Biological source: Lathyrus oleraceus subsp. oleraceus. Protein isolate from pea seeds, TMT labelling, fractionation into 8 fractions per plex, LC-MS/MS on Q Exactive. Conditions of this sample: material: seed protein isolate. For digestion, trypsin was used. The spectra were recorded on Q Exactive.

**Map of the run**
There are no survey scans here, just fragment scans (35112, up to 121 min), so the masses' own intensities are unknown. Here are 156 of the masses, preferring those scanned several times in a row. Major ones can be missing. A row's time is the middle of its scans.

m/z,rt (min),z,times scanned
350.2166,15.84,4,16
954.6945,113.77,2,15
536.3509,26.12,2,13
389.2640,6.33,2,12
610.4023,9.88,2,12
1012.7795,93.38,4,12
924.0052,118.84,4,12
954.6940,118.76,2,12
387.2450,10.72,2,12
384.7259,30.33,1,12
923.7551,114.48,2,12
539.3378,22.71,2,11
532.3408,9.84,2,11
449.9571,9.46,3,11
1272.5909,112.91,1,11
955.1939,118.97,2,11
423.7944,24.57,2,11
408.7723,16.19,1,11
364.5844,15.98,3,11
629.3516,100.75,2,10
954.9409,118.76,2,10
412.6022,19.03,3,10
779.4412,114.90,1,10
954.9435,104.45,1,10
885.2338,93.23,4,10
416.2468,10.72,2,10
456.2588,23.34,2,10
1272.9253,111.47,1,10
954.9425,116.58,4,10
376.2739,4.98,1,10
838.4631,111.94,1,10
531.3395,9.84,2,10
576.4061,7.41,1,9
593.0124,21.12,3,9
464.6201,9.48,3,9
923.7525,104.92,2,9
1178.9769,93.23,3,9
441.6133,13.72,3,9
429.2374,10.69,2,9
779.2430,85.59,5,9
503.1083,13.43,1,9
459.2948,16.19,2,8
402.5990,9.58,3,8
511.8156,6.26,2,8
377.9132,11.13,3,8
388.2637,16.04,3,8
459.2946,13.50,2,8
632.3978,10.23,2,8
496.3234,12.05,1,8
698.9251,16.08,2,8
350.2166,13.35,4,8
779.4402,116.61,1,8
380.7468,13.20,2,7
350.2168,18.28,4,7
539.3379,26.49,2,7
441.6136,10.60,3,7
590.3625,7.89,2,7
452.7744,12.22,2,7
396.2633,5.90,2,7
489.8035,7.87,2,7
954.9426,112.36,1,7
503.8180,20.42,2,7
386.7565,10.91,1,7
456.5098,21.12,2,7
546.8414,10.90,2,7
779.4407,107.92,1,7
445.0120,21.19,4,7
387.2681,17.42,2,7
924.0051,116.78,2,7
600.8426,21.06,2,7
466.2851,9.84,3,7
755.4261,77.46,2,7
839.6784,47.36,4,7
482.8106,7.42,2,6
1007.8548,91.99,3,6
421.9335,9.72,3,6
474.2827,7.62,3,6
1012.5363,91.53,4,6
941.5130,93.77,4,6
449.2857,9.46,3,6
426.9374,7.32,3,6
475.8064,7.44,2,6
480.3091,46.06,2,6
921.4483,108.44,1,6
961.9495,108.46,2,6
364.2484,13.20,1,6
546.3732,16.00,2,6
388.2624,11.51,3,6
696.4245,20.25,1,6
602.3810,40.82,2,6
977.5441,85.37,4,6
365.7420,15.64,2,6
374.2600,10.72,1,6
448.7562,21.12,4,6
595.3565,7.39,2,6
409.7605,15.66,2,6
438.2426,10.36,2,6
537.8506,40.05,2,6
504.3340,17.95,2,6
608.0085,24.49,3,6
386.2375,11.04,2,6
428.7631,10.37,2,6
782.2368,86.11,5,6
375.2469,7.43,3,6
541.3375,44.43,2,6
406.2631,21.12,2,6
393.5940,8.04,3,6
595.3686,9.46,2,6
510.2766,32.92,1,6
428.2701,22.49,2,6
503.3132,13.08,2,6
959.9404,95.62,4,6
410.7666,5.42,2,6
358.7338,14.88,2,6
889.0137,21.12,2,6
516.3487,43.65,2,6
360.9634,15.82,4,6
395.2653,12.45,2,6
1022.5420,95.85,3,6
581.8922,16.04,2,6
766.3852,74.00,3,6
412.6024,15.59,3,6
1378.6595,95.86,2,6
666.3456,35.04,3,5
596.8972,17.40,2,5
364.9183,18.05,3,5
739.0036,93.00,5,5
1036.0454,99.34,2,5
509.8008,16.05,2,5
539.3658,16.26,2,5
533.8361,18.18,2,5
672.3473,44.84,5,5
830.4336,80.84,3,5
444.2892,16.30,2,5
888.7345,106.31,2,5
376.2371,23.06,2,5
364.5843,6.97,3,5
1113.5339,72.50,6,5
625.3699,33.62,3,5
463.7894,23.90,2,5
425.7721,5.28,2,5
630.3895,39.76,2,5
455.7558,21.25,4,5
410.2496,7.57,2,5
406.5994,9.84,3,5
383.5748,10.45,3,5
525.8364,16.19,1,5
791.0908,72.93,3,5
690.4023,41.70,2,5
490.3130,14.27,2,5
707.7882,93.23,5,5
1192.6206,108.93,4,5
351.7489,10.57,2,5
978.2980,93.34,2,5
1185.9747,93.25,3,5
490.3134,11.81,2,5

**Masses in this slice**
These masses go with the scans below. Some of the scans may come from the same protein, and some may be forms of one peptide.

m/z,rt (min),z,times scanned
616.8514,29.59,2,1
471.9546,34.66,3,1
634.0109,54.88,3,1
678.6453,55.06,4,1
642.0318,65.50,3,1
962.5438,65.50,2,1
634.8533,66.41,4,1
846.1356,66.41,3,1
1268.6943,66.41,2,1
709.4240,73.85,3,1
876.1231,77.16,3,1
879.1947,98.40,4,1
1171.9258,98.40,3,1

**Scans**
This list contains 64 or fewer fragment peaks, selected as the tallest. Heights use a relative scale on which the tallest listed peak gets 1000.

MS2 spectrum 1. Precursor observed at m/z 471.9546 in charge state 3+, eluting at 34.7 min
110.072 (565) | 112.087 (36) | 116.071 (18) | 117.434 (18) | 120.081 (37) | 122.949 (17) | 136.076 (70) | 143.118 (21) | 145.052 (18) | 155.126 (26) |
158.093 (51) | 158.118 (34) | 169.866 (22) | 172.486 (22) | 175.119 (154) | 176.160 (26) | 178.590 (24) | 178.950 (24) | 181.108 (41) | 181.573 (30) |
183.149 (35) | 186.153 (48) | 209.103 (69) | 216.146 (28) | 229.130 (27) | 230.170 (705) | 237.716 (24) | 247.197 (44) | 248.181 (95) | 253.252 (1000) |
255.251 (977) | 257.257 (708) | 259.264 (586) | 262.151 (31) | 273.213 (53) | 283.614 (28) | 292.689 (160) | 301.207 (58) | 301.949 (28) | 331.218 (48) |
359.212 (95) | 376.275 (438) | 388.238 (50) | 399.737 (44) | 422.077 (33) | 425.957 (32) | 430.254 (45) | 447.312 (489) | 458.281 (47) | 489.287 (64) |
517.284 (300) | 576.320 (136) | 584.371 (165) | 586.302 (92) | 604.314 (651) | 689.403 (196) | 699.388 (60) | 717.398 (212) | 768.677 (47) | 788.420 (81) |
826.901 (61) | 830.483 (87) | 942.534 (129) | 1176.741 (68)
Matched peaks:
* 230.170 = cleaved tag
* 604.314 = b4
* 110.072 = imm H
* 447.312 = y2
* 376.275 = y1
* 517.284 = b3
* 717.398 = b5
* 689.403 = a5
* 584.371 = y3
* 292.689 = y3++
* 576.320 = a4
* 586.302 = b4-H2O
* 830.483 = b6
* 489.287 = a3
* 699.388 = b5-H2O
* 301.207 = b1
* 273.213 = a1
* 388.238 = b2
Rank 1: [TMT6plex]-ASESLIHAK[TMT6plex] (confidence 99%)

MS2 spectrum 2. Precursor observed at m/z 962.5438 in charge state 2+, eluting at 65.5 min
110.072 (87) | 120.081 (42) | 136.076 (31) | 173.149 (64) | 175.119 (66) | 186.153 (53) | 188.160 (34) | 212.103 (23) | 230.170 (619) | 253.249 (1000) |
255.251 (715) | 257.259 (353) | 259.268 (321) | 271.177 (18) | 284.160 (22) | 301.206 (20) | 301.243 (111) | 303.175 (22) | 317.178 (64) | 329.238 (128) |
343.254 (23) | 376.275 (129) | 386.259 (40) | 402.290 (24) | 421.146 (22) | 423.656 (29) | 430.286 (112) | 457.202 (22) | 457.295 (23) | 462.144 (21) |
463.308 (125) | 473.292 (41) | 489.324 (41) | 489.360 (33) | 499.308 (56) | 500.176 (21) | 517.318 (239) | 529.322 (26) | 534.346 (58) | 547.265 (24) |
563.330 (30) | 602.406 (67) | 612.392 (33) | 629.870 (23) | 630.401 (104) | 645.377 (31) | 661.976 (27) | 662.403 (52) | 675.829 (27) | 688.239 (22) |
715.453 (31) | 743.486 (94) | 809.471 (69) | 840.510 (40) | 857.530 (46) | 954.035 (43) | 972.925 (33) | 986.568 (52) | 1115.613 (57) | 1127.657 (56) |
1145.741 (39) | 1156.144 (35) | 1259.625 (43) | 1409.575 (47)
Matched peaks:
* 230.170 = cleaved tag
* 517.318 = b3
* 376.275 = y1
* 329.238 = b1
* 463.308 = y2
* 430.286 = b2
* 301.243 = a1
* 630.401 = b4
* 743.486 = b5
* 809.471 = y5
* 602.406 = a4
* 534.346 = y3
* 1115.613 = b8
* 499.308 = b3-H2O
* 662.403 = y4
* 986.568 = b7
* 857.530 = b6
* 954.035 = precursor-NH3++
* 120.081 = imm F
* 489.324 = a3
* 840.510 = b6-NH3
* 612.392 = b4-H2O
* 645.377 = y4-NH3
* 402.290 = a2
Rank 1: [TMT6plex]-VTSILNEEFQASK[TMT6plex] (confidence 99%)

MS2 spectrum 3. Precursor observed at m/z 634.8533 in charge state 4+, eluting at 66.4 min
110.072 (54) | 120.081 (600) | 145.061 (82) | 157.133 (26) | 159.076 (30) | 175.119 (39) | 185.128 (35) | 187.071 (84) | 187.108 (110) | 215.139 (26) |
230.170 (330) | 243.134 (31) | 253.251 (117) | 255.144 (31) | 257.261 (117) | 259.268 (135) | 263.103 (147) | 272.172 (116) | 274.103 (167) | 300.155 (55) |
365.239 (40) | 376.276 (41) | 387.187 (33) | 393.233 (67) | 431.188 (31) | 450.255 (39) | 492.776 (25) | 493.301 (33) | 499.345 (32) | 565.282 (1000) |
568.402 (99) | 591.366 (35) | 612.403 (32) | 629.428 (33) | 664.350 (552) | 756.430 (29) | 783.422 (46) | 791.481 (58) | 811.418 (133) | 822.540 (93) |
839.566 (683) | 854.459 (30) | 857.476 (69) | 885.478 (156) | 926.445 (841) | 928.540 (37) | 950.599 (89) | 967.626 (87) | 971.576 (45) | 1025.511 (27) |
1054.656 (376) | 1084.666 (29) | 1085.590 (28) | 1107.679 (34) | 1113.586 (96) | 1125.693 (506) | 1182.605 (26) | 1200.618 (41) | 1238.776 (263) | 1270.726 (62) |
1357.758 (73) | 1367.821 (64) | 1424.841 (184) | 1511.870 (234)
Matched peaks:
* 565.282 = b3
* 926.445 = b6
* 839.566 = y5
* 120.081 = imm F
* 664.350 = b4
* 1125.693 = y8
* 1054.656 = y7
* 230.170 = cleaved tag
* 1238.776 = y9
* 1511.870 = y12
* 1424.841 = y11
* 274.103 = internal-SGE
* 263.103 = internal-FD
* 811.418 = b5
* 272.172 = y2
* 187.108 = internal-VS
* 568.402 = internal-PIK[TMT6plex]
* 822.540 = y5-NH3
* 950.599 = y6-NH3
* 967.626 = y6
* 187.071 = internal-GE
* 145.061 = internal-SG
* 393.233 = b1
* 1367.821 = y10
* 300.155 = internal-GEL
* 783.422 = a5
* 365.239 = a1
* 450.255 = b2
* 175.119 = y1
* 185.128 = internal-LA
* 1107.679 = y8-H2O
* 629.428 = y3
* 387.187 = internal-SGEL
* 612.403 = y3-NH3
* 243.134 = internal-EL
* 255.144 = y2-NH3
* 159.076 = internal-AS
* 1025.511 = b7
* 215.139 = internal-EL-CO
* 157.133 = internal-LA-CO
Rank 1: [TMT6plex]-YGDVFDVSGELASQPIK[TMT6plex]PR (confidence 99%)

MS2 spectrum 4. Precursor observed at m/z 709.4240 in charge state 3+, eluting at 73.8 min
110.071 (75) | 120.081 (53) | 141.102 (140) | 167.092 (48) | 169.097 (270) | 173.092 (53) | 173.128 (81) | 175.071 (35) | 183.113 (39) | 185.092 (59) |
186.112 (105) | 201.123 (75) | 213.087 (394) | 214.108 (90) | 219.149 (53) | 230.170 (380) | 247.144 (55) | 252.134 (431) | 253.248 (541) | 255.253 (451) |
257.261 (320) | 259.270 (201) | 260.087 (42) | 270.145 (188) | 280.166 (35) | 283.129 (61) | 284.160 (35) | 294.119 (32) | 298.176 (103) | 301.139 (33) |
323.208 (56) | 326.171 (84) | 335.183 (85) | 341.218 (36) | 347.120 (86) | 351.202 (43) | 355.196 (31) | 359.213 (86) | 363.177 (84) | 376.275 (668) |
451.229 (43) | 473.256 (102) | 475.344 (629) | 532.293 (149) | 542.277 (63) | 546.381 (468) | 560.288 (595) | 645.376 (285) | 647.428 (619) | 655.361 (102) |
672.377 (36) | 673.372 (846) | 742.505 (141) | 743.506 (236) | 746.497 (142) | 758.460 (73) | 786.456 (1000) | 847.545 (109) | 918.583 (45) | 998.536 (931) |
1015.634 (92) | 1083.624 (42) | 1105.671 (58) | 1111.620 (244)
Matched peaks:
* 786.456 = b5
* 998.536 = b7
* 673.372 = b4
* 376.275 = y1
* 475.344 = y2
* 647.428 = y4
* 560.288 = b3
* 546.381 = y3
* 252.134 = internal-PAT-H2O
* 213.087 = internal-PD
* 230.170 = cleaved tag
* 645.376 = a4
* 169.097 = internal-PA
* 1111.620 = b8
* 270.145 = internal-PAT
* 532.293 = a3
* 746.497 = y5
* 141.102 = internal-PA-CO
* 847.545 = y6
* 473.256 = b2
* 655.361 = b4-H2O
* 1015.634 = y8
* 359.213 = b1
* 326.171 = internal-LPD
* 173.128 = internal-SI-CO
* 201.123 = internal-SI
* 758.460 = a5
* 542.277 = b3-H2O
* 185.092 = internal-PD-CO
* 173.092 = internal-AT
* 918.583 = y7
* 1083.624 = a8
* 183.113 = internal-SI-H2O
Rank 1: [TMT6plex]-ENSILPDIPATVTAVK[TMT6plex] (confidence 99%)

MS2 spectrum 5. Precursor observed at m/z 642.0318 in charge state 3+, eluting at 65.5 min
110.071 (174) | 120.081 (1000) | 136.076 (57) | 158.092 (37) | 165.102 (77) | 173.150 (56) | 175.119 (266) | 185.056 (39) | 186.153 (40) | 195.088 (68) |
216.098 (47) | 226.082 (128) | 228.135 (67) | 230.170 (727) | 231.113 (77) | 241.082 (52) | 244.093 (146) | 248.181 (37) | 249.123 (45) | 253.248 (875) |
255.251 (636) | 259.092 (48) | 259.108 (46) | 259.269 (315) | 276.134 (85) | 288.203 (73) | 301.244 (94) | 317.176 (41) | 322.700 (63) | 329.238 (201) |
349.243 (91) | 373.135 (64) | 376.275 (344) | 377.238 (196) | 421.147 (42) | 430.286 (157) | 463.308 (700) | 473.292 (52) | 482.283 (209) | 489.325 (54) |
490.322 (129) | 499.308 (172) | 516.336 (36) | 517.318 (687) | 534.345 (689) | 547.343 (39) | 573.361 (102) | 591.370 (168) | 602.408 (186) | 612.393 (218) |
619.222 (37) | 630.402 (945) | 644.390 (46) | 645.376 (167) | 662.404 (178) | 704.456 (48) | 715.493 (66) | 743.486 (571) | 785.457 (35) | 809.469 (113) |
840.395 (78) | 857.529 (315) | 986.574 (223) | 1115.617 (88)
Same neutral mass as scan 2, at another charge and at about the same time. Shared peaks include that scan's b6, b7, b8, y1, y2, y3, y4 and y5.
Matched peaks:
* 120.081 = imm F
* 630.402 = b4
* 230.170 = cleaved tag
* 463.308 = y2
* 534.345 = y3
* 517.318 = b3
* 743.486 = b5
* 376.275 = y1
* 857.529 = b6
* 986.574 = b7
* 612.393 = b4-H2O
* 329.238 = b1
* 602.408 = a4
* 662.404 = y4
* 499.308 = b3-H2O
* 645.376 = y4-NH3
* 430.286 = b2
* 244.093 = internal-NE
* 226.082 = internal-NE-H2O
* 809.469 = y5
* 301.244 = a1
* 1115.617 = b8
* 276.134 = internal-FQ
* 228.135 = internal-LN
* 715.493 = a5
* 373.135 = internal-NEE
* 322.700 = y4-H2O++
* 489.325 = a3
* 241.082 = internal-EE-H2O
* 259.092 = internal-EE
* 216.098 = internal-NE-CO
* 644.390 = y4-H2O
* 516.336 = y3-H2O
Rank 1: [TMT6plex]-VTSILNEEFQASK[TMT6plex] (confidence 99%)

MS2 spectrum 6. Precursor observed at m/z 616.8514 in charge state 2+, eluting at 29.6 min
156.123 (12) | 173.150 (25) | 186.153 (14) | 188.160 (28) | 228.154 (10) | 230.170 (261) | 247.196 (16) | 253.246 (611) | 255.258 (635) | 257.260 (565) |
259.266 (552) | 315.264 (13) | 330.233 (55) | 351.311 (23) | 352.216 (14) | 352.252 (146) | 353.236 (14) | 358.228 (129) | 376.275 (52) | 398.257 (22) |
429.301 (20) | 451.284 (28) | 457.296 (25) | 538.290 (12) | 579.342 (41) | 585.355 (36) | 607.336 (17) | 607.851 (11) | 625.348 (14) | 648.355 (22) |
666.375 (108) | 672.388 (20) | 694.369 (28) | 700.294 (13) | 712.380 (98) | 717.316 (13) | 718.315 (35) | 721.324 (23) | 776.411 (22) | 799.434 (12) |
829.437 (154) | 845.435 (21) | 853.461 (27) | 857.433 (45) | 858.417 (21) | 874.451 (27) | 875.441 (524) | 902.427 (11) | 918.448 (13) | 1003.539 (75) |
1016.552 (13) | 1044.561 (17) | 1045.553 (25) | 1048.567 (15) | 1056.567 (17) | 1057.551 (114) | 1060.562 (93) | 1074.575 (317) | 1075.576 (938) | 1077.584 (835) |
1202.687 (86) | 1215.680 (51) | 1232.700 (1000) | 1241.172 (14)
Matched peaks: nothing assigned
Rank 1: no confident match

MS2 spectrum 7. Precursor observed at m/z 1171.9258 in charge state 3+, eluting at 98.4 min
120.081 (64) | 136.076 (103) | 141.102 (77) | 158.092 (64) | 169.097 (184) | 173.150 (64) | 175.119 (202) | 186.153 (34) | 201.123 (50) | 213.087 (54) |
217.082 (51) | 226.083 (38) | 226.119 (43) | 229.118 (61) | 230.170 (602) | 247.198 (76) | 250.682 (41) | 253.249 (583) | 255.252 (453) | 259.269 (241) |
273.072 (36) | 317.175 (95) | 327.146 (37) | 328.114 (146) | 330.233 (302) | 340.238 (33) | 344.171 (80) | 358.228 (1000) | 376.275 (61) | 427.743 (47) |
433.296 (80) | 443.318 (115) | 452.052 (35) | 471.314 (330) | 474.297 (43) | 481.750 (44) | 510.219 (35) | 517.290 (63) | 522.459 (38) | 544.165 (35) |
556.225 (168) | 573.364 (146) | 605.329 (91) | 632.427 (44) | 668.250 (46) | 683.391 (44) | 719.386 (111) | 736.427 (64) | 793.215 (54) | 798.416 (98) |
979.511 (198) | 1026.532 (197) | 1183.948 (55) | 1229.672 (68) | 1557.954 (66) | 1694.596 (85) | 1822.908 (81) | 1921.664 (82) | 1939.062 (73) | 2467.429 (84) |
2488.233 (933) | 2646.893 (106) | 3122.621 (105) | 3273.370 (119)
Matched peaks:
* 358.228 = b1
* 2488.233 = y21
* 230.170 = cleaved tag
* 471.314 = b2
* 330.233 = a1
* 175.119 = y1
* 1026.532 = b7
* 169.097 = internal-PA
* 556.225 = internal-PDDLD
* 328.114 = internal-PDD
* 443.318 = a2
* 719.386 = y11++
* 136.076 = imm Y
* 798.416 = b5
* 605.329 = y9++
* 344.171 = y2-NH3
* 141.102 = internal-PA-CO
* 120.081 = imm F
* 158.092 = y1-NH3
* 517.290 = y4
* 229.118 = internal-DL
* 213.087 = internal-PD
* 217.082 = internal-SE
* 201.123 = internal-DL-CO
* 683.391 = b4
Rank 1: [TMT6plex]-QIPDDLDPALYGFSEADLDREFFLGVWR (confidence 90%)

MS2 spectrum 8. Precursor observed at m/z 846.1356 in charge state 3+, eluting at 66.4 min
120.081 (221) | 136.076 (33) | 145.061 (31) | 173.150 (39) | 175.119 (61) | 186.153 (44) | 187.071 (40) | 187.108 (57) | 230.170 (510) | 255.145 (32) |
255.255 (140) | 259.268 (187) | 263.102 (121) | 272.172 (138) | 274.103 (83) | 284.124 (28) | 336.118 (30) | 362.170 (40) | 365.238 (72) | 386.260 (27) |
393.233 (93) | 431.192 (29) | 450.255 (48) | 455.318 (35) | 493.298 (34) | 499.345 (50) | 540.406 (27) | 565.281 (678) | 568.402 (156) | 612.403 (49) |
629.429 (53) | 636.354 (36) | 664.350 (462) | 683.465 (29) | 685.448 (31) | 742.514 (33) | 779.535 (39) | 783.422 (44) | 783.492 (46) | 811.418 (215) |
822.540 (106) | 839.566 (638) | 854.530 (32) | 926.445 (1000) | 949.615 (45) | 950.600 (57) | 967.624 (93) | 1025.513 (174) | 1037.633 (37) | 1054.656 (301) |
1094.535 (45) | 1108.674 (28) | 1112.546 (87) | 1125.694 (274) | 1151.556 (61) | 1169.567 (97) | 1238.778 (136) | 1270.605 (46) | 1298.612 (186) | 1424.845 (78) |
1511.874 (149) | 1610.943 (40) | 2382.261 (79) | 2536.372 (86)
Same neutral mass as scan 3, in a different charge state and at about the same time. Recurring here: scan 3's y3, y5, y6, y7, y8, y9, y11 and y12.
Matched peaks:
* 926.445 = b6
* 565.281 = b3
* 839.566 = y5
* 230.170 = cleaved tag
* 664.350 = b4
* 1054.656 = y7
* 1125.694 = y8
* 120.081 = imm F
* 811.418 = b5
* 1298.612 = b10
* 1025.513 = b7
* 568.402 = internal-PIK[TMT6plex]
* 1511.874 = y12
* 272.172 = y2
* 1238.778 = y9
* 263.102 = internal-FD
* 822.540 = y5-NH3
* 1169.567 = b9
* 967.624 = y6
* 393.233 = b1
* 1112.546 = b8
* 2536.372 = precursor
* 274.103 = internal-SGE
* 1424.845 = y11
* 365.238 = a1
* 1151.556 = b9-H2O
* 175.119 = y1
* 187.108 = internal-VS
* 950.600 = y6-NH3
* 629.429 = y3
* 612.403 = y3-NH3
* 450.255 = b2
* 1094.535 = b8-H2O
* 783.422 = a5
* 187.071 = internal-GE
* 1610.943 = y13
* 362.170 = internal-DVF
* 1037.633 = y7-NH3
* 636.354 = a4
* 455.318 = internal-K[TMT6plex]P
* 742.514 = y4
* 136.076 = imm Y
* 255.145 = y2-NH3
* 145.061 = internal-SG
* 1108.674 = y8-NH3
Rank 1: [TMT6plex]-YGDVFDVSGELASQPIK[TMT6plex]PR (confidence 99%)

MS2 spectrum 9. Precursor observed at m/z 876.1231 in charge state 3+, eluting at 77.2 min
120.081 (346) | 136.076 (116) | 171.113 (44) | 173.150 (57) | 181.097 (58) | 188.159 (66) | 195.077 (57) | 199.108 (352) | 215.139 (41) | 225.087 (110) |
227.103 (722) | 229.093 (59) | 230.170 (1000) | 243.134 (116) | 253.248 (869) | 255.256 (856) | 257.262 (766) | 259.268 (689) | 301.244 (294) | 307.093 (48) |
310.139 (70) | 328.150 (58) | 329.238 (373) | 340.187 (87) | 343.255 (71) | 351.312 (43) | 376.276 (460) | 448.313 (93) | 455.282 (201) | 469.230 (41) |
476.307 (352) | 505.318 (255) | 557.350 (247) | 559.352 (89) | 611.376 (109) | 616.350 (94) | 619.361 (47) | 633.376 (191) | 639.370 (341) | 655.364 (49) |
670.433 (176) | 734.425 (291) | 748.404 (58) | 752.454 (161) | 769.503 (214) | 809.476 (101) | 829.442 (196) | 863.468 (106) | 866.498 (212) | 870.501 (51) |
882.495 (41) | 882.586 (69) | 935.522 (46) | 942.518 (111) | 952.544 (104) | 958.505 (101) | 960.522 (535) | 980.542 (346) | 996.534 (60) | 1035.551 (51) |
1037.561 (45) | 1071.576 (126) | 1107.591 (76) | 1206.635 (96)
Matched peaks:
* 230.170 = cleaved tag
* 376.276 = y1
* 120.081 = imm F
* 455.282 = b3
* 829.442 = b6
* 1071.576 = b8
* 136.076 = imm Y
* 942.518 = b7
* 748.404 = y4
* 619.361 = y3
Rank 1: [TMT6plex]-GPAPYNLEVPTYSFLEENK[TMT6plex] (confidence 50%)

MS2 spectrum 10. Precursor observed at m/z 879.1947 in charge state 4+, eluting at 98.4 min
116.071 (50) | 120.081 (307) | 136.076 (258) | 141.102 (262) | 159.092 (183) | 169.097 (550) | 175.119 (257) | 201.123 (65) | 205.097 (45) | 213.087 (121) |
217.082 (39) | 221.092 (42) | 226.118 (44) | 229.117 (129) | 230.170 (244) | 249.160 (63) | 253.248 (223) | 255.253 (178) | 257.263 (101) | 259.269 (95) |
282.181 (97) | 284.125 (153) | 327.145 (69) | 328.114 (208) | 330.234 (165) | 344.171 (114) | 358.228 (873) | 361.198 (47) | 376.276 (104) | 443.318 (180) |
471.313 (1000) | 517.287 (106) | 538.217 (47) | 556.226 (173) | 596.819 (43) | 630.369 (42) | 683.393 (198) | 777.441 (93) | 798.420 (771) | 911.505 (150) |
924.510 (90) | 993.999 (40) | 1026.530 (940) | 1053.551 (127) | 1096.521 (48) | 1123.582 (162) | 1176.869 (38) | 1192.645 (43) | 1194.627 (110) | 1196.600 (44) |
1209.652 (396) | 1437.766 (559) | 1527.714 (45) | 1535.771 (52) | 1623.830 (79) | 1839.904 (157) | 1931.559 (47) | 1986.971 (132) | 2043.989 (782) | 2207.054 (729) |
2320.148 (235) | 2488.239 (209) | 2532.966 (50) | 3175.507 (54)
Same neutral mass as scan 7, in a different charge state and at about the same time. Shared peaks include scan 7's b1, b2, b4, b5, b7, y1, y4 and y21.
Matched peaks:
* 471.313 = b2
* 1026.530 = b7
* 358.228 = b1
* 2043.989 = y17
* 798.420 = b5
* 2207.054 = y18
* 1437.766 = y11
* 169.097 = internal-PA
* 1209.652 = y9
* 120.081 = imm F
* 141.102 = internal-PA-CO
* 136.076 = imm Y
* 175.119 = y1
* 230.170 = cleaved tag
* 2320.148 = y19
* 2488.239 = y21
* 328.114 = internal-PDD
* 683.393 = b4
* 159.092 = imm W
* 443.318 = a2
* 556.226 = internal-PDDLD
* 330.234 = a1
* 1123.582 = b8
* 1839.904 = y15
* 284.125 = internal-DPA
* 911.505 = b6
* 1986.971 = y16
* 229.117 = internal-DL
* 1053.551 = y8
* 213.087 = internal-PD
* 344.171 = y2-NH3
* 1194.627 = b9
* 517.287 = y4
* 282.181 = internal-PAL
* 777.441 = y6
* 924.510 = y7
* 1623.830 = y13
* 201.123 = internal-DL-CO
* 1535.771 = y12-NH3
* 361.198 = y2
* 205.097 = internal-GF
* 596.819 = y9-NH3++
* 630.369 = y5
* 221.092 = internal-YG
* 217.082 = internal-SE
Rank 1: [TMT6plex]-QIPDDLDPALYGFSEADLDREFFLGVWR (confidence 99%)

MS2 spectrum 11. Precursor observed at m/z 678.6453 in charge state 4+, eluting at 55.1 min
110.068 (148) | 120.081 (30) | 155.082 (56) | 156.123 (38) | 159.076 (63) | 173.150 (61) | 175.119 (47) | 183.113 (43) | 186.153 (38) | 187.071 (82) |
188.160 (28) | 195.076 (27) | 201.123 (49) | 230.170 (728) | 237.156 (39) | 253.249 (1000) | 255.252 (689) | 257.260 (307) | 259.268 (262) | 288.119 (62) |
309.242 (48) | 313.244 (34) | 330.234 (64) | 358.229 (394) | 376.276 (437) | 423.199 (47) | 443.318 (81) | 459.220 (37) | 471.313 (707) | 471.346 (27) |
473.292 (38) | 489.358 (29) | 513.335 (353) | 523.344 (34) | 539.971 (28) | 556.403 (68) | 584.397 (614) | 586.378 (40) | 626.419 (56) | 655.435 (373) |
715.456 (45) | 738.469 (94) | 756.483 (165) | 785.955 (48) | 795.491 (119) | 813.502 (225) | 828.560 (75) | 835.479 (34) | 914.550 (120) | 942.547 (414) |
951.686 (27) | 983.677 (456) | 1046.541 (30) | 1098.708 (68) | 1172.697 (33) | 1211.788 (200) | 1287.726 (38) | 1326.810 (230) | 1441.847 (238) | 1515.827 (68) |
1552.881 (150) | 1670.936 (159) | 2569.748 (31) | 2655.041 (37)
Matched peaks:
* 230.170 = cleaved tag
* 471.313 = b2
* 584.397 = b3
* 983.677 = y4
* 376.276 = y1
* 942.547 = b7
* 358.229 = b1
* 655.435 = b4
* 513.335 = y2
* 1441.847 = y8
* 1326.810 = y7
* 813.502 = b6
* 1211.788 = y6
* 756.483 = b5
* 1670.936 = y10
* 1552.881 = y9-NH3
* 914.550 = a7
* 795.491 = b6-H2O
* 738.469 = b5-H2O
* 187.071 = internal-GE
* 443.318 = a2
* 556.403 = a3
* 1098.708 = y5
* 330.234 = a1
* 159.076 = internal-TG
* 288.119 = internal-TGE
* 626.419 = y3
* 201.123 = internal-VT
* 183.113 = internal-VT-H2O
* 586.378 = internal-IDK[TMT6plex]
* 473.292 = internal-DK[TMT6plex]
* 471.346 = internal-K[TMT6plex]I
Rank 1: [TMT6plex]-QLLATGEVTQDDIDK[TMT6plex]IHK[TMT6plex] (confidence 99%)

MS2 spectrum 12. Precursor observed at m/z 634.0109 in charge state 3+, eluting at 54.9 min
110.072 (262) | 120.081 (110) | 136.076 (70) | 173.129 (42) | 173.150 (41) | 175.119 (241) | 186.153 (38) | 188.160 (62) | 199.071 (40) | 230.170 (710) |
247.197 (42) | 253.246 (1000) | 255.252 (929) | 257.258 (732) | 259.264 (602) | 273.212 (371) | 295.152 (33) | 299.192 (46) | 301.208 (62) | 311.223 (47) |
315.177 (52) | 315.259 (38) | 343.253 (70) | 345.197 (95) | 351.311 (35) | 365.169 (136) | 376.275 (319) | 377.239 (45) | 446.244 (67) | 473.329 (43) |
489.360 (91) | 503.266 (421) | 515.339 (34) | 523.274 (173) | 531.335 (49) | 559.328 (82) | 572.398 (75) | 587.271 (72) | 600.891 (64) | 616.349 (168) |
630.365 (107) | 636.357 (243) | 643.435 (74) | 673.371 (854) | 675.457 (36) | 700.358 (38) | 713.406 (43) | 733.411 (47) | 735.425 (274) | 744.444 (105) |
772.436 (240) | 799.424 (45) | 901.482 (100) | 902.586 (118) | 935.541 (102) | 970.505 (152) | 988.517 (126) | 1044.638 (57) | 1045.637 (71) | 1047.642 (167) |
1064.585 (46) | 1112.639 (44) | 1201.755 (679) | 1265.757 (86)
Matched peaks:
* 673.371 = b5
* 230.170 = cleaved tag
* 503.266 = b3
* 273.212 = a1
* 735.425 = y7-CH4SO
* 110.072 = imm H
* 636.357 = y6-CH4SO
* 175.119 = y1
* 772.436 = b6
* 523.274 = y5-CH4SO
* 616.349 = b4
* 970.505 = b8-H2O
* 988.517 = b8
* 744.444 = a6
* 935.541 = y9-CH4SO
* 901.482 = b7
* 587.271 = y5
* 301.208 = b1
* 1064.585 = y10-CH4SO
* 799.424 = y7
* 700.358 = y6
* 295.152 = y2-NH3
Rank 1: [TMT6plex]-ASDLGVESIVIGM[Oxidation]AHR (confidence 99%)

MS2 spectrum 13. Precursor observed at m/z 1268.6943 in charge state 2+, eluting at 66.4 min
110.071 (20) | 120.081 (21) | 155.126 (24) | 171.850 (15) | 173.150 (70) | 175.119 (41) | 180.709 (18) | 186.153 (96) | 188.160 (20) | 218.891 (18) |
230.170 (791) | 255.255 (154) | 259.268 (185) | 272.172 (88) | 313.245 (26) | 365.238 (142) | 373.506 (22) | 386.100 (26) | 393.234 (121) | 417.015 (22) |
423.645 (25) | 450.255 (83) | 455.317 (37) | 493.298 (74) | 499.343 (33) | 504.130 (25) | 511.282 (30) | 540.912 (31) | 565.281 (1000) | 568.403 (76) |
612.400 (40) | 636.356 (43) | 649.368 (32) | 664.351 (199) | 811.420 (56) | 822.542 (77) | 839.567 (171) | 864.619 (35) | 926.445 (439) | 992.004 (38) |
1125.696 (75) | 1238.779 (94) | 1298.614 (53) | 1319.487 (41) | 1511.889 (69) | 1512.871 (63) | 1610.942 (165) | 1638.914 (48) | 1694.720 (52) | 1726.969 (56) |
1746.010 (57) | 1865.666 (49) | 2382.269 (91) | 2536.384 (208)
The same neutral mass as scan 3, in a different charge state and at about the same time. Shared peaks include that scan's b4, b5, b6, y1, y2, y5, y8 and y9.
Matched peaks:
* 565.281 = b3
* 230.170 = cleaved tag
* 926.445 = b6
* 2536.384 = precursor
* 664.351 = b4
* 839.567 = y5
* 1610.942 = y13
* 365.238 = a1
* 393.234 = b1
* 1238.779 = y9
* 272.172 = y2
* 450.255 = b2
* 822.542 = y5-NH3
* 568.403 = internal-PIK[TMT6plex]
* 1125.696 = y8
* 811.420 = b5
* 1298.614 = b10
* 636.356 = a4
* 175.119 = y1
* 612.400 = y3-NH3
* 455.317 = internal-K[TMT6plex]P
* 120.081 = imm F
Rank 1: [TMT6plex]-YGDVFDVSGELASQPIK[TMT6plex]PR (confidence 99%)

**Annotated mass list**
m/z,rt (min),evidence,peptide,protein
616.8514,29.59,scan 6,no label,-
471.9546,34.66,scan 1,[TMT6plex]-ASESLIHAK[TMT6plex],quinol--cytochrome-c reductase (A0A9D4XW23)
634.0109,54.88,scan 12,[TMT6plex]-ASDLGVESIVIGM[Oxidation]AHR,"2-oxoglutarate dehydrogenase, mitochondrial (A0A9D4Y1Z3)"
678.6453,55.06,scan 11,[TMT6plex]-QLLATGEVTQDDIDK[TMT6plex]IHK[TMT6plex],"2-oxoglutarate dehydrogenase, mitochondrial (A0A9D4Y1Z3)"
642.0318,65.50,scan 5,[TMT6plex]-VTSILNEEFQASK[TMT6plex],"2-oxoglutarate dehydrogenase, mitochondrial (A0A9D4Y1Z3)"
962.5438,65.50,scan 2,[TMT6plex]-VTSILNEEFQASK[TMT6plex],"2-oxoglutarate dehydrogenase, mitochondrial (A0A9D4Y1Z3)"
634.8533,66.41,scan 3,[TMT6plex]-YGDVFDVSGELASQPIK[TMT6plex]PR,SMP domain-containing protein (A0A9D4W6B4)
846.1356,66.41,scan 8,[TMT6plex]-YGDVFDVSGELASQPIK[TMT6plex]PR,SMP domain-containing protein (A0A9D4W6B4)
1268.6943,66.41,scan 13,[TMT6plex]-YGDVFDVSGELASQPIK[TMT6plex]PR,SMP domain-containing protein (A0A9D4W6B4)
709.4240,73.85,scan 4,[TMT6plex]-ENSILPDIPATVTAVK[TMT6plex],quinol--cytochrome-c reductase (A0A9D4XW23)
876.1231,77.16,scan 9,[TMT6plex]-GPAPYNLEVPTYSFLEENK[TMT6plex] (only a guess),"quinol--cytochrome-c reductase (A0A9D4XW23), if the peptide is right"
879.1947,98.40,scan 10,[TMT6plex]-QIPDDLDPALYGFSEADLDREFFLGVWR,"2-oxoglutarate dehydrogenase, mitochondrial (A0A9D4Y1Z3)"
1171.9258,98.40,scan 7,[TMT6plex]-QIPDDLDPALYGFSEADLDREFFLGVWR,"2-oxoglutarate dehydrogenase, mitochondrial (A0A9D4Y1Z3)"

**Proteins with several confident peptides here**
- Scans 1 and 4: 2 peptides of quinol--cytochrome-c reductase (KIW84_033120, A0A9D4XW23). These scans cover residues 97-121 of its 308 residues. Scan 9 may belong here too.
- Scans 2, 5, 7, 10, 11 and 12: 4 peptides of 2-oxoglutarate dehydrogenase, mitochondrial (KIW84_035600, A0A9D4Y1Z3). These scans cover residues 149-176, 284-299, 534-551 and 553-565 of its 1023 residues.